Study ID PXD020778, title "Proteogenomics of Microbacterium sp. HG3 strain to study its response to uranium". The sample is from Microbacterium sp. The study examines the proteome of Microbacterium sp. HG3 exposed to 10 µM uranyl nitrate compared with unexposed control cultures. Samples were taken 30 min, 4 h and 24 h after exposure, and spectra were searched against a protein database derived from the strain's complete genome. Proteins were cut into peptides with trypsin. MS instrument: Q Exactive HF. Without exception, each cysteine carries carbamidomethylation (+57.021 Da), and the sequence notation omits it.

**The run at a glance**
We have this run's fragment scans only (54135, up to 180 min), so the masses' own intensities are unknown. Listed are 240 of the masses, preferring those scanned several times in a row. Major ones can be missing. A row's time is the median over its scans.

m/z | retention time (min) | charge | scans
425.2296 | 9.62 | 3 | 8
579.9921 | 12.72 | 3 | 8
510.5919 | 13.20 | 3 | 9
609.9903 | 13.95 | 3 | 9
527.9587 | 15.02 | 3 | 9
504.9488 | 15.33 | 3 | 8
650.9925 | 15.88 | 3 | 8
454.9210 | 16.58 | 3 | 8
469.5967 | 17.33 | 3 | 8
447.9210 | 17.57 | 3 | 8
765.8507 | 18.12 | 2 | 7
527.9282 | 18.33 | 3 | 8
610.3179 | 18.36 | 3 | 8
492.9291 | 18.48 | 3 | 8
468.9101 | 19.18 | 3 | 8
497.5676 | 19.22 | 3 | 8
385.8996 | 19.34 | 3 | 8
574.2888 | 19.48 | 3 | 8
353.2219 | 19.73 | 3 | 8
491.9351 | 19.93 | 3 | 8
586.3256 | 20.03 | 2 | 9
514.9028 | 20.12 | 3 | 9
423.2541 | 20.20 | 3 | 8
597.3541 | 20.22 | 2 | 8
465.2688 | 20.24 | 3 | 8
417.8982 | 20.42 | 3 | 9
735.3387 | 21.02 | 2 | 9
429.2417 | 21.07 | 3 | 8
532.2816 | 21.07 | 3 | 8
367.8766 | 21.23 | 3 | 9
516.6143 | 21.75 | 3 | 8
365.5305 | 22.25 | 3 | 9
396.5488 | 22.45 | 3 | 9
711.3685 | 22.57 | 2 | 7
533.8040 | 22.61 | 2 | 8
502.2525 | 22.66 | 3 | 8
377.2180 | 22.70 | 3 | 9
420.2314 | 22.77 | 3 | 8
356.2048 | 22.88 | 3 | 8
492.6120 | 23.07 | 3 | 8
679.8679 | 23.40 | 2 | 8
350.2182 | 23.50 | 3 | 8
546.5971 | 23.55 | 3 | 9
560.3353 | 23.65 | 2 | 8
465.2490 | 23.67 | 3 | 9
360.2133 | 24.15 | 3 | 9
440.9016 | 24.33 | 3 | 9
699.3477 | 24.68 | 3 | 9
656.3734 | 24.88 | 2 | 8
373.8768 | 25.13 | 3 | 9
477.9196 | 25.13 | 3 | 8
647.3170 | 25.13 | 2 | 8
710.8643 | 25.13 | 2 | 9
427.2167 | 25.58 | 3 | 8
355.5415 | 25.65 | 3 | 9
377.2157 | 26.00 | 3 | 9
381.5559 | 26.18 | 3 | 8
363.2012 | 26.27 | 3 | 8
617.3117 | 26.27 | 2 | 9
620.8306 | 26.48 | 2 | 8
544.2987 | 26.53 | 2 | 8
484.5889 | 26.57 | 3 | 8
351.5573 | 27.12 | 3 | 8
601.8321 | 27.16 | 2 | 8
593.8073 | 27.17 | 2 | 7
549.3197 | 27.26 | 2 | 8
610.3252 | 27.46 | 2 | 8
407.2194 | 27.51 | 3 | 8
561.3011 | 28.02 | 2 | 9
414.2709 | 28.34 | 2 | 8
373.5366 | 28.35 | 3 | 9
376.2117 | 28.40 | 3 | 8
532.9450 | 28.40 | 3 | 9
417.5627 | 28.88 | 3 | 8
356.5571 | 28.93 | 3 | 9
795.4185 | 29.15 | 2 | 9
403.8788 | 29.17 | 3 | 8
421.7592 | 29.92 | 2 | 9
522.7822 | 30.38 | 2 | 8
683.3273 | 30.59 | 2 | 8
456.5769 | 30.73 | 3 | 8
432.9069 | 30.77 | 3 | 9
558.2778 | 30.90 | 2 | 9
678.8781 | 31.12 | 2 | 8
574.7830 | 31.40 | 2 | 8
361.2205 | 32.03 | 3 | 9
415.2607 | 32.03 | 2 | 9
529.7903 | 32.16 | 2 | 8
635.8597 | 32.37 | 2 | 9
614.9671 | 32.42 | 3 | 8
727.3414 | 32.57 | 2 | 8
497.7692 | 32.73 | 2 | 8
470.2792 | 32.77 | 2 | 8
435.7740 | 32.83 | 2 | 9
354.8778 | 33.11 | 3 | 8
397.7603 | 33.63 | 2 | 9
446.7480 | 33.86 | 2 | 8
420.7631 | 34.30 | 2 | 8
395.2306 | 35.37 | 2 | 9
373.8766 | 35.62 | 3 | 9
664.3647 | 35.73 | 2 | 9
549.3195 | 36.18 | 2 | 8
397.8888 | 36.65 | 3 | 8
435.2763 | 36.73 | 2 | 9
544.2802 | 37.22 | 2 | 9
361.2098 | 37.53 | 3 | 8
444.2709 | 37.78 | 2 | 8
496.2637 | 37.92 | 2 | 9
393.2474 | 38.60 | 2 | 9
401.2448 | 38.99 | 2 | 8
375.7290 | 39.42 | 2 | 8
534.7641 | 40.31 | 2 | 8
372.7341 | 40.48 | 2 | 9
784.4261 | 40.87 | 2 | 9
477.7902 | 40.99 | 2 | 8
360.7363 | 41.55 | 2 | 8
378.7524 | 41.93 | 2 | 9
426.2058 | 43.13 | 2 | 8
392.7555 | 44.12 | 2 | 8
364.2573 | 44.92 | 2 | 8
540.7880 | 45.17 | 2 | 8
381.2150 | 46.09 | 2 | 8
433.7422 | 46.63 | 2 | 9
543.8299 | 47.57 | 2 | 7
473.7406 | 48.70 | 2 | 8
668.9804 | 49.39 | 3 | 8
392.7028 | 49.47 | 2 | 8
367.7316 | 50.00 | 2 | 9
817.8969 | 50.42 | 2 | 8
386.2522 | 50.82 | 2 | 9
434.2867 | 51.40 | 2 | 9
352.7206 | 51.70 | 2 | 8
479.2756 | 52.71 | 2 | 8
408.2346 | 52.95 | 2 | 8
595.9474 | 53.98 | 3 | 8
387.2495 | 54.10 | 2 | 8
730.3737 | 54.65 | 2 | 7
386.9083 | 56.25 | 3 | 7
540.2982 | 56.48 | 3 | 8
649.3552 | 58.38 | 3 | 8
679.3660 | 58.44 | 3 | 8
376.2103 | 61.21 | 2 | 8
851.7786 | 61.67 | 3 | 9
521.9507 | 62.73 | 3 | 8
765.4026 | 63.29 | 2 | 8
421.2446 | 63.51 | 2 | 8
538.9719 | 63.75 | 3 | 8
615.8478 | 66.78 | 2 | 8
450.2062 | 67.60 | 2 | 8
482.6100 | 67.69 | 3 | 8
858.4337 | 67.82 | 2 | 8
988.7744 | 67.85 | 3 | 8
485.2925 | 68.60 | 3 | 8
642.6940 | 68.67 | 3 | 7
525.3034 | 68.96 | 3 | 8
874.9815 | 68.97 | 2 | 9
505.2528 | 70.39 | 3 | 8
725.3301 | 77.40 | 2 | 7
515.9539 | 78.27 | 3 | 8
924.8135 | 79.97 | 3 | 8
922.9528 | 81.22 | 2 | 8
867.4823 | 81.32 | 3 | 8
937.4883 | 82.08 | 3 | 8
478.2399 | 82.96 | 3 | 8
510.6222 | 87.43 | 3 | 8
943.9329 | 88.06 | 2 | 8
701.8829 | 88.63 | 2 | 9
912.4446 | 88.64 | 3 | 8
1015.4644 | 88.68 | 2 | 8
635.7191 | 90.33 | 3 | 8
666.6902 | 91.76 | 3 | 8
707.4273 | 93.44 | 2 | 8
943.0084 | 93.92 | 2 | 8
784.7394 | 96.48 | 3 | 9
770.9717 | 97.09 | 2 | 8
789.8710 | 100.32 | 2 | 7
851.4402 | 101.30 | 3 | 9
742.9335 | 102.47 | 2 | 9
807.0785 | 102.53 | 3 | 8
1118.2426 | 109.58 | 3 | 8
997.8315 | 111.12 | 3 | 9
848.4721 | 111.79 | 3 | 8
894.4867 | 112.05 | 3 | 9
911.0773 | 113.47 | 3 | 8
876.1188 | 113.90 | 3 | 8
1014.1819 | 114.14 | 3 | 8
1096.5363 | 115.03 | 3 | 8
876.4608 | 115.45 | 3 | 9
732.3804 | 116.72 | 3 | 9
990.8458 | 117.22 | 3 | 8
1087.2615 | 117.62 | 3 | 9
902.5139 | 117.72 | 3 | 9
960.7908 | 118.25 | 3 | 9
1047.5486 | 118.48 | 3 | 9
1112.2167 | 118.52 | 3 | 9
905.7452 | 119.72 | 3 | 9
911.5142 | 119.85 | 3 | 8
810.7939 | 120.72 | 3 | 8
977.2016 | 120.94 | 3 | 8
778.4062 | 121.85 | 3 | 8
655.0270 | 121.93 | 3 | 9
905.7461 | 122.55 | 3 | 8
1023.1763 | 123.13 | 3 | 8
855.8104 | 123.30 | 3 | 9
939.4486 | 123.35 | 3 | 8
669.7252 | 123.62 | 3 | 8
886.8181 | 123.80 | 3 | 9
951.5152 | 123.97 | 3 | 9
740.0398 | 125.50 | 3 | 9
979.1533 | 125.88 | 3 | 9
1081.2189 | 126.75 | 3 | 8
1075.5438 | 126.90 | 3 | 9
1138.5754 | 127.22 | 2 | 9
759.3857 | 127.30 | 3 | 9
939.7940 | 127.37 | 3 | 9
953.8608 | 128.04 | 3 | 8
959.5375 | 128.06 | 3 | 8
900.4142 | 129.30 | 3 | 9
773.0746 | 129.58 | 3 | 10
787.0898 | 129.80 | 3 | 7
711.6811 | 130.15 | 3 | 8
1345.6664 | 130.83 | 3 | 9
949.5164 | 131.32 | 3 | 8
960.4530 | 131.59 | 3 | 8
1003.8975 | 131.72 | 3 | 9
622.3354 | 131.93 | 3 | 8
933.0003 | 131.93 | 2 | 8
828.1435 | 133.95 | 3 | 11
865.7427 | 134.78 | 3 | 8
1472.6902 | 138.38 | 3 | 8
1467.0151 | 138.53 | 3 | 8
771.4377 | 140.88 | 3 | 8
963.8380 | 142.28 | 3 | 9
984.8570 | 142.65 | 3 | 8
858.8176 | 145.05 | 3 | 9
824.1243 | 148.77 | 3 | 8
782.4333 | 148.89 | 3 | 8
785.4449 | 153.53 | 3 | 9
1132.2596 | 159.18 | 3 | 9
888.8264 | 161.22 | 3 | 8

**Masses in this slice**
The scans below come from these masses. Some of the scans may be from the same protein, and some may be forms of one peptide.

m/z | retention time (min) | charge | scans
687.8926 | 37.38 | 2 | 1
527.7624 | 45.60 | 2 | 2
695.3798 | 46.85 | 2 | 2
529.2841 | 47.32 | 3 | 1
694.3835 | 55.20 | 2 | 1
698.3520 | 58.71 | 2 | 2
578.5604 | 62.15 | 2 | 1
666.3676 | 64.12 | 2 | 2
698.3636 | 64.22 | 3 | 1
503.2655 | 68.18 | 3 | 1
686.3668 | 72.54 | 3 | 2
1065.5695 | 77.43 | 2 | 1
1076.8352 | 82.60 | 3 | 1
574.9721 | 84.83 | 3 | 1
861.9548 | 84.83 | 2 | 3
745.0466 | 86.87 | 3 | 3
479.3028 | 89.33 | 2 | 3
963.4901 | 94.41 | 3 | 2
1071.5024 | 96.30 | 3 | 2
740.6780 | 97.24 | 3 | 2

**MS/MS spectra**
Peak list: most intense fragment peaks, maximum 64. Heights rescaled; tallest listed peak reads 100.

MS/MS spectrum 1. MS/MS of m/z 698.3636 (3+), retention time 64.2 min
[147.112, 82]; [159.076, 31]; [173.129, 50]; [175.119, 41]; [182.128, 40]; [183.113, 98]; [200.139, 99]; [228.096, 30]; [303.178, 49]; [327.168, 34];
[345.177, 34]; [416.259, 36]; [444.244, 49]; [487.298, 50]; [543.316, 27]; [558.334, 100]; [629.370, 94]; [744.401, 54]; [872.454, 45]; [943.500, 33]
Leading candidate: TGAIVVGYTATDAGADAAALGAR picked at isotope +1 - fairly high, 90%
Peak labels:
159.076 b2
175.119 y1
303.178 y3
416.259 y4
487.298 y5
558.334 y6
629.370 y7
744.401 y8
872.454 y10
943.500 y11

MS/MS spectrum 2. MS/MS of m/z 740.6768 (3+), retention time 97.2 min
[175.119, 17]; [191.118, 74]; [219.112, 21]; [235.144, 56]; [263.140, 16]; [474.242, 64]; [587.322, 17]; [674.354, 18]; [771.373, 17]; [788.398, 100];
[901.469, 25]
Leading candidate: YVSSEEFTNDFINSIANNR - fairly high, 90%
From: Chromosomal replication initiator protein DnaA (dnaA, A0ACD4B6B5, Microbacterium maritypicum)
Peak labels:
175.119 y1
235.144 a2
263.140 b2
474.242 y4
587.322 y5
674.354 y6
771.373 y7-NH3
788.398 y7
901.469 y8

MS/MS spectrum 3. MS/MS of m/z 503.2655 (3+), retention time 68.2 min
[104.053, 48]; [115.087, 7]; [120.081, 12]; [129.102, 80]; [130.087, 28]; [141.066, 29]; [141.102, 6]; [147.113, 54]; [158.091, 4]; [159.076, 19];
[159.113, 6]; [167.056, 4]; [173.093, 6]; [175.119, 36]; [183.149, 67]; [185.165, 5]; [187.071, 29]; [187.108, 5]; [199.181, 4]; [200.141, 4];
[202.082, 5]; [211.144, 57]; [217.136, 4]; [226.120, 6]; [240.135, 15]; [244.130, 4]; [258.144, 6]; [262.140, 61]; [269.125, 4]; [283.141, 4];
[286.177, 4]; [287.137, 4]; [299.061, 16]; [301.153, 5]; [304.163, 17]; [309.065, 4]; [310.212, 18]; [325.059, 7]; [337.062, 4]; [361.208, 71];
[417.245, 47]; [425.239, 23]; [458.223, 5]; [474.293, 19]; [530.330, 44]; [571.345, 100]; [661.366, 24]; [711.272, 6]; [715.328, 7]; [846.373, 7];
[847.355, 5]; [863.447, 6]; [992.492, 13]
Leading candidate: unidentified
Several fragments fit a peptide of similar m/z: ADAEKEAMMLLER/3 at m/z 502.91, with y1 175.119, b2 187.071, y2 304.163, y3 417.245, y4 530.330, y5 661.366, b7 715.328, y7 863.447, y8 992.492

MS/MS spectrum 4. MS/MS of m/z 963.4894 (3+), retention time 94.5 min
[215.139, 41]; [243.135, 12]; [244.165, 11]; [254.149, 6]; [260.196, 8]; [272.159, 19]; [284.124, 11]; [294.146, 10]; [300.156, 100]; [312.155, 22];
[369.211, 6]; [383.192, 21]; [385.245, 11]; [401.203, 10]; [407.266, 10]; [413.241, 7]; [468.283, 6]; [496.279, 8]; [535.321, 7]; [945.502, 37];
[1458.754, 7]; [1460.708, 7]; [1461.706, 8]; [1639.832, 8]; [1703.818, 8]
Leading candidate: IGELTGPEGIFASGVGQHQM(+15.99)WAAQFIK - fairly high, 90%
From: Acetolactate synthase (PWF71_09400, A0AAJ5SGX7, Microbacterium maritypicum)
Peak labels:
215.139 int LT
243.135 int EL
260.196 y2
272.159 a3
284.124 int GPE
300.156 b3
369.211 int LTGP
385.245 a4
401.203 int GELT
407.266 y3
413.241 b4
496.279 b5-H2O
535.321 y4
1460.708 y12
1461.706 y12 isotope
1639.832 y15-CH4SO
1703.818 y15

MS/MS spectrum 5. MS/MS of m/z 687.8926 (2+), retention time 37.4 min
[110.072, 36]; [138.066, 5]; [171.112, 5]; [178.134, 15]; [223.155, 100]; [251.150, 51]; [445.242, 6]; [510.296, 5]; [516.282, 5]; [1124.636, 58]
Leading candidate: HIPEVIAVAGGPSK - low, 60%
Peak labels:
110.072 H immonium
171.112 int AV
223.155 a2
251.150 b2
445.242 y5
516.282 y6
1124.636 y12

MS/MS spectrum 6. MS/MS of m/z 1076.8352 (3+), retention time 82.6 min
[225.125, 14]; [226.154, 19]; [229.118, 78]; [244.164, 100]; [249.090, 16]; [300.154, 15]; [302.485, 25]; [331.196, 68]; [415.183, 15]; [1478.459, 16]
Leading candidate: LDADTM(+15.99)TAIDEALGDTVNRDAENTYSVSPK - low, 60%
Peak labels:
226.154 y2-H2O
229.118 b2
244.164 y2
249.090 int TM(+15.99)
300.154 b3
331.196 y3
415.183 b4

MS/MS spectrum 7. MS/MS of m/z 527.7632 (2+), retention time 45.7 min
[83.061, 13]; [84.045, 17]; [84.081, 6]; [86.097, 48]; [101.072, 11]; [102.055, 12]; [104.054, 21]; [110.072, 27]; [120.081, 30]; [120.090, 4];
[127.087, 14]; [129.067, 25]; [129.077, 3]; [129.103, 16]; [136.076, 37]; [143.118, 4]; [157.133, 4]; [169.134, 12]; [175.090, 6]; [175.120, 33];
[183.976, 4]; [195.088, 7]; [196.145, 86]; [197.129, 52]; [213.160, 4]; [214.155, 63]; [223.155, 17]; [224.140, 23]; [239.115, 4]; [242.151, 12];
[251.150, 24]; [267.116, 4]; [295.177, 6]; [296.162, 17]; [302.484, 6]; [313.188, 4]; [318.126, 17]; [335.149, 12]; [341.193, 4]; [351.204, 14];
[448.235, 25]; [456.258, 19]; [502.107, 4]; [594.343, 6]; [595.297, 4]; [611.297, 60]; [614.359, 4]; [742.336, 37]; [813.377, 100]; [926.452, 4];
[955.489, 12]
Leading candidate: QIAMYLCR - high, 99%
From: Chromosomal replication initiator protein DnaA (dnaA, A0ACD4B6B5, Microbacterium maritypicum)
Peak labels:
84.045 Q-NH3 immonium
86.097 L/I immonium
101.072 a1
104.054 M immonium
136.076 Y immonium
175.120 y1
214.155 a2
224.140 b2-H2O
242.151 b2
295.177 b3-H2O
296.162 b3-NH3
313.188 b3
318.126 y2-NH3
335.149 y2
448.235 y3
611.297 y4
742.336 y5
813.377 y6
926.452 y7

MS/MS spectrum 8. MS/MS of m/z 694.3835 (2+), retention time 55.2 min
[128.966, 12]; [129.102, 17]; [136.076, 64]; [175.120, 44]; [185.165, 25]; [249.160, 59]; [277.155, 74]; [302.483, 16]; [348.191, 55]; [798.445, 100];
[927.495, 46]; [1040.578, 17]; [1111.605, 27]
Leading candidate: YLAIEPQSPTLR - fairly high, 90%
From: Alkanal monooxygenase (MLI01_01810, A0A4Y4B109, Microbacterium maritypicum)
Peak labels:
136.076 Y immonium
175.120 y1
249.160 a2
277.155 b2
348.191 b3
798.445 y7
927.495 y8
1040.578 y9
1111.605 y10

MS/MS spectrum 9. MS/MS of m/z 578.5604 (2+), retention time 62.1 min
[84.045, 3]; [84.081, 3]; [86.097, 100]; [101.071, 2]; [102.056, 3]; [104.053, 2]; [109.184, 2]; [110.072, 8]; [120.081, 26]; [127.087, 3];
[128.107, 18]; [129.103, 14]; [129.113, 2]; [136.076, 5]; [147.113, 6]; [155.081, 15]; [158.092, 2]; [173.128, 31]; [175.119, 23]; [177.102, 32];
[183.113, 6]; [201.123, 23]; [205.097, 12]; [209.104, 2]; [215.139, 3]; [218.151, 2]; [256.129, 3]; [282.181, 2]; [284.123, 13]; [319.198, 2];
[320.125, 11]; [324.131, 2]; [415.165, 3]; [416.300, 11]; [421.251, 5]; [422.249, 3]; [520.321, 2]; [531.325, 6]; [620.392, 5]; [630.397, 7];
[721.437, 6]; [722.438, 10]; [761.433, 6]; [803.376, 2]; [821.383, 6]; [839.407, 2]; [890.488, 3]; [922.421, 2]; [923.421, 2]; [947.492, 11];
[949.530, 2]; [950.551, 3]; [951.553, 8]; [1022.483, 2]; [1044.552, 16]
Leading candidate: unassigned

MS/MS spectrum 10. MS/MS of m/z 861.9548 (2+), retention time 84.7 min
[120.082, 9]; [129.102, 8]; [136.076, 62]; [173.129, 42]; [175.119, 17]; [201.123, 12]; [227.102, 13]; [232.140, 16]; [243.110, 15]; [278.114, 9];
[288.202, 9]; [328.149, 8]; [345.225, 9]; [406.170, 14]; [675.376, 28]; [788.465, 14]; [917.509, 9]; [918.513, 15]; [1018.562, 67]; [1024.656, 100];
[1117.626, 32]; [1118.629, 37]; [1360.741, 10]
Leading candidate: SIYNQVTEITTQLGR - high, 99%
From: Chromosomal replication initiator protein DnaA (dnaA, A0ACD4B6B5, Microbacterium maritypicum)
Peak labels:
136.076 Y immonium
173.129 a2
175.119 y1
201.123 b2
232.140 y2
243.110 int NQ
278.114 int YN
345.225 y3
406.170 int YNQ
675.376 y6
788.465 y7
917.509 y8
1018.562 y9
1117.626 y10
1118.629 y10 isotope

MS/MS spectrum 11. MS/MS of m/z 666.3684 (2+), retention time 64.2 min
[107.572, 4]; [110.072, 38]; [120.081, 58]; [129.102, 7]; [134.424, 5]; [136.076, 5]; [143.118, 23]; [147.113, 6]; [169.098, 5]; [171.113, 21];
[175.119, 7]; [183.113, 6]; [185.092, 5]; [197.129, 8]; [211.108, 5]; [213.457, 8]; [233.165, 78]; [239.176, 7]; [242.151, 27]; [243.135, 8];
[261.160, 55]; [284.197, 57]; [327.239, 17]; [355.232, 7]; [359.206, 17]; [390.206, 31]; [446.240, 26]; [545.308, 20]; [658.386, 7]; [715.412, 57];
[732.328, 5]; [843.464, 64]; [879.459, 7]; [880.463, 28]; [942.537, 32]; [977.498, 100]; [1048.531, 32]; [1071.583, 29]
Leading candidate: FLEVQGIVSPSR - high, 99%
Peak labels:
120.081 F immonium
175.119 y1
185.092 int SP
233.165 a2
243.135 int LE
261.160 b2
359.206 y3
390.206 b3
446.240 y4
545.308 y5
658.386 y6
715.412 y7
843.464 y8
942.537 y9
1071.583 y10
Likely interfering peptide: LGIAPSSVTEMVK/2 at m/z 666.37, with y1 147.113, b2 171.113, b3 284.197, b4 355.232, y9 977.498, y10 1048.531

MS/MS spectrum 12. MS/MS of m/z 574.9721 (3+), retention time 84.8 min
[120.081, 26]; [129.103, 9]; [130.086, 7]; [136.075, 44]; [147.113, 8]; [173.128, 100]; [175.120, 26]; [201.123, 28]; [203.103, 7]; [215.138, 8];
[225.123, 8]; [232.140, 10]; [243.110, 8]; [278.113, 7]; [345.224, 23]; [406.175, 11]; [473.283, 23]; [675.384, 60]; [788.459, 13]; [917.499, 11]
The same neutral mass as scan 10, in a different charge state and at about the same time. Recurring here: that scan's b2, y1, y2, y3, y6, y7 and y8.
Leading candidate: SIYNQVTEITTQLGR - high, 99%
From: Chromosomal replication initiator protein DnaA (dnaA, A0ACD4B6B5, Microbacterium maritypicum)
Peak labels:
136.075 Y immonium
173.128 a2
175.120 y1
201.123 b2
203.103 int TT
215.138 int IT
232.140 y2
243.110 int NQ
278.113 int YN
345.224 y3
406.175 int YNQ
473.283 y4
675.384 y6
788.459 y7
917.499 y8

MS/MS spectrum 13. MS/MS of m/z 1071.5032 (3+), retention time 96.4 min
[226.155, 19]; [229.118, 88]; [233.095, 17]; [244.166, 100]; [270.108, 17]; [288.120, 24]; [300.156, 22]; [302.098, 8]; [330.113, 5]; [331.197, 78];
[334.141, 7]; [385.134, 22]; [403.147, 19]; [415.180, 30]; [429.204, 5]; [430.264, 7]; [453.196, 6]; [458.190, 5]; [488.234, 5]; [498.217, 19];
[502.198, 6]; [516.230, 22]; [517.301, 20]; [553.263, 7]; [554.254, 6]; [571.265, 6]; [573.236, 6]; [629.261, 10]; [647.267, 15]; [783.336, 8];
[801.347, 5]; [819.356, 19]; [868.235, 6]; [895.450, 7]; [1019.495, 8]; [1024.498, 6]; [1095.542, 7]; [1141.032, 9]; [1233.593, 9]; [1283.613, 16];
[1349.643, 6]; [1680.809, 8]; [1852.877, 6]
Leading candidate: LDADTMTAIDEALGDTVNRDAENTYSVSPK - high, 99%
Peak labels:
226.155 y2-H2O
229.118 b2
233.095 int TM
244.166 y2
270.108 int ADT-H2O
288.120 int ADT
300.156 b3
302.098 int DAD
331.197 y3
334.141 int TMT
403.147 int DADT
415.180 b4
430.264 y4
488.234 a5
498.217 b5-H2O
516.230 b5
517.301 y5
629.261 b6-H2O
647.267 b6
801.347 b8-H2O
819.356 b8
895.450 y8
1024.498 y9
1095.542 y10
1141.032 y21^2
1283.613 y24^2
1349.643 y12-NH3
1680.809 y15
1852.877 y17

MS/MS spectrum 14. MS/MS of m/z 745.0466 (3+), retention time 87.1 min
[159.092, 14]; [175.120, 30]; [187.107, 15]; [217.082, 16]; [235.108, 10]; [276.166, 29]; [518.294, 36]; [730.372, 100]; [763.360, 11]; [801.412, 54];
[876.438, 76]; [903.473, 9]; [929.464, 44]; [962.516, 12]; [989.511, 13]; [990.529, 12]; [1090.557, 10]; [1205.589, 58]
Leading candidate: SRFEWGLITDVQAPDLETR - high, 99%
From: Chromosomal replication initiator protein DnaA (dnaA, A0ACD4B6B5, Microbacterium maritypicum)
Peak labels:
159.092 W immonium
175.120 y1
217.082 int TD
276.166 y2
518.294 y4
730.372 y6
763.360 b6
801.412 y7
876.438 b7
929.464 y8
989.511 b8
1090.557 b9
1205.589 b10

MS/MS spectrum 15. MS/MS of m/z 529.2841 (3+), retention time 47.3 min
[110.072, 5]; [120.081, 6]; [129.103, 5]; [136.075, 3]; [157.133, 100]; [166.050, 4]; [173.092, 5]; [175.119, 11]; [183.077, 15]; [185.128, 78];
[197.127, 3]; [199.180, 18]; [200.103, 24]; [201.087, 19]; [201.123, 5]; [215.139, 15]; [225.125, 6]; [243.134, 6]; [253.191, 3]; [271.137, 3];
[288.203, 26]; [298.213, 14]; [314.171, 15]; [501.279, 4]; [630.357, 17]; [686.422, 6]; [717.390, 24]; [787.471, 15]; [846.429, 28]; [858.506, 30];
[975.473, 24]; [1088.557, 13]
Leading candidate: ALLAELEESPEKTR - high, 99%
Peak labels:
157.133 a2
173.092 int AE-CO
175.119 y1
183.077 int AE-H2O
185.128 b2
201.087 int AE
215.139 int EL-CO
225.125 int EL-H2O
243.134 int EL
298.213 b3
314.171 int LAE
630.357 y5
717.390 y6
846.429 y7
975.473 y8
1088.557 y9

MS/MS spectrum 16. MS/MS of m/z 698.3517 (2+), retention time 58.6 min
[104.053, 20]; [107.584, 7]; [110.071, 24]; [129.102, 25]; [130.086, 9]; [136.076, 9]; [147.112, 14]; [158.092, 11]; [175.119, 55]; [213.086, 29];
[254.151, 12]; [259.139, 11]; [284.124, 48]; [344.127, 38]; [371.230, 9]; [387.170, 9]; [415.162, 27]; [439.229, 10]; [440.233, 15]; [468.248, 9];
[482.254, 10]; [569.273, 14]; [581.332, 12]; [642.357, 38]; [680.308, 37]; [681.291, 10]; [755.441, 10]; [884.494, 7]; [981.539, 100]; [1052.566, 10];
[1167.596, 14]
Leading candidate: MPDAPELPEQIR - high, 99%
Peak labels:
104.053 M immonium
158.092 y1-NH3
175.119 y1
213.086 int PD
284.124 int PDA
344.127 b3
387.170 a4
415.162 b4
468.248 int LPEQ
642.357 y5
755.441 y6
884.494 y7
981.539 y8
1052.566 y9
1167.596 y10

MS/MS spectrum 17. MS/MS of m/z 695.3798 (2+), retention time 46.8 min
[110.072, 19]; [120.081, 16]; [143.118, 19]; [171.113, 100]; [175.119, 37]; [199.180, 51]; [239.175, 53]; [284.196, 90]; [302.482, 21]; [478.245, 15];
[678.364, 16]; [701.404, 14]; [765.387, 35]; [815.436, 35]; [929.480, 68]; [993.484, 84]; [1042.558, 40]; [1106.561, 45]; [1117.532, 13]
Leading candidate: VAIINNSSLGM(+15.99)VR - high, 99%
From: Acetolactate synthase (PWF71_09400, A0AAJ5SGX7, Microbacterium maritypicum)
Peak labels:
143.118 a2
171.113 b2
175.119 y1
284.196 b3
478.245 y4
678.364 y6
765.387 y7
815.436 y8-CH4SO
929.480 y9-CH4SO
993.484 y9
1042.558 y10-CH4SO
1106.561 y10

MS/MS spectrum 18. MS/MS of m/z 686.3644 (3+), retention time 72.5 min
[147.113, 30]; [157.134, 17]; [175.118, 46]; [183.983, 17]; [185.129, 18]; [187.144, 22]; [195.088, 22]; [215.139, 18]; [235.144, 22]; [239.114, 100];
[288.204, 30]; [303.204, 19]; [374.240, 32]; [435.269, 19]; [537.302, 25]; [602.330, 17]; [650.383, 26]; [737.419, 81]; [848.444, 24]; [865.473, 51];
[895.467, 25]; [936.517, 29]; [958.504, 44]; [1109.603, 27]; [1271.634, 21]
Leading candidate: THLLHAIGDYAQSLYAGVK - high, 99%
From: Chromosomal replication initiator protein DnaA (dnaA, A0ACD4B6B5, Microbacterium maritypicum)
Peak labels:
147.113 y1
157.134 int AI-CO
185.129 int AI
239.114 b2
303.204 y3
374.240 y4
435.269 int LLHA
537.302 y5
602.330 b5
650.383 y6
737.419 y7
848.444 y8-NH3
865.473 y8
936.517 y9
958.504 b9
1271.634 y12

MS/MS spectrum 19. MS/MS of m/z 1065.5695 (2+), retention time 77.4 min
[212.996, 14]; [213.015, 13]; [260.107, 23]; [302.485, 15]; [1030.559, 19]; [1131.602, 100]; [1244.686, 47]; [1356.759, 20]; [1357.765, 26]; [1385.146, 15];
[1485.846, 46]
Leading candidate: MQISGQGALITGGASGLGLATAR - fairly high, 90%
From: SDR family NAD(P)-dependent oxidoreductase (NMQ05_16210, A0ACD4B5D3, Microbacterium maritypicum)
Peak labels:
260.107 b2
1030.559 y12
1131.602 y13
1244.686 y14
1357.765 y15
1485.846 y17

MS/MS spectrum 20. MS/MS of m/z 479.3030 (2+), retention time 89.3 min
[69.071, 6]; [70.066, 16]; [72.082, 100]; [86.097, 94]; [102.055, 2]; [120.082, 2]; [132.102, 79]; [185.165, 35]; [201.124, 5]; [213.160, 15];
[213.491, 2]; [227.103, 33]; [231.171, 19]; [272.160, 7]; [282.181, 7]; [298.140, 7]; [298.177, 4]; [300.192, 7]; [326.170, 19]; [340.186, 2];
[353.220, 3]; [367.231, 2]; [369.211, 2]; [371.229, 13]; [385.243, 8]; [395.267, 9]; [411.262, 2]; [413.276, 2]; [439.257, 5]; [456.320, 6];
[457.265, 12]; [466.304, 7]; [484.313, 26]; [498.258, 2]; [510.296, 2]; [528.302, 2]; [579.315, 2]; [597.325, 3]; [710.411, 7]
Leading candidate: unassigned

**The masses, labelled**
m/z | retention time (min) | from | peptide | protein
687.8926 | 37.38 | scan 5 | HIPEVIAVAGGPSK (uncertain) | -
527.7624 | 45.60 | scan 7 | QIAMYLCR | dnaA
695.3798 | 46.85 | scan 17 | VAIINNSSLGM(+15.99)VR | Acetolactate synthase (A0AAJ5SGX7)
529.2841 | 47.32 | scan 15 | ALLAELEESPEKTR | -
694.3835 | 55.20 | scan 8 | YLAIEPQSPTLR | Alkanal monooxygenase (A0A4Y4B109)
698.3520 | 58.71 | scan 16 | MPDAPELPEQIR | -
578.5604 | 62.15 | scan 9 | unassigned | -
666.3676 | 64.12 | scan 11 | FLEVQGIVSPSR | -
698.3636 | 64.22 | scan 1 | TGAIVVGYTATDAGADAAALGAR picked at isotope +1 | -
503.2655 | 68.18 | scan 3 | unassigned | -
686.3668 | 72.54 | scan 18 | THLLHAIGDYAQSLYAGVK | dnaA
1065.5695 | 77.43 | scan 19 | MQISGQGALITGGASGLGLATAR | SDR family NAD(P)-dependent oxidoreductase (A0ACD4B5D3)
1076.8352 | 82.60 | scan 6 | LDADTM(+15.99)TAIDEALGDTVNRDAENTYSVSPK (uncertain) | -
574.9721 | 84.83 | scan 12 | SIYNQVTEITTQLGR | dnaA
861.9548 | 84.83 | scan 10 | SIYNQVTEITTQLGR | dnaA
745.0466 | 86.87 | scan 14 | SRFEWGLITDVQAPDLETR | dnaA
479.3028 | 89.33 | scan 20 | unassigned | -
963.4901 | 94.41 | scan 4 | IGELTGPEGIFASGVGQHQM(+15.99)WAAQFIK | Acetolactate synthase (A0AAJ5SGX7)
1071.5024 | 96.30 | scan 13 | LDADTMTAIDEALGDTVNRDAENTYSVSPK | -
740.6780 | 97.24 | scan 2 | YVSSEEFTNDFINSIANNR | dnaA

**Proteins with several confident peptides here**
- Scans 2, 7, 10, 12, 14 and 18: 5 peptides of Chromosomal replication initiator protein DnaA (dnaA, A0ACD4B6B5, Microbacterium maritypicum). These scans cover residues 173-191, 194-212, 278-296, 403-410 and 448-462 of its 463 residues.
- Scans 4 and 17: 2 peptides of Acetolactate synthase (PWF71_09400, A0AAJ5SGX7, Microbacterium maritypicum). These scans cover residues 397-423 and 486-498 of its 600 residues.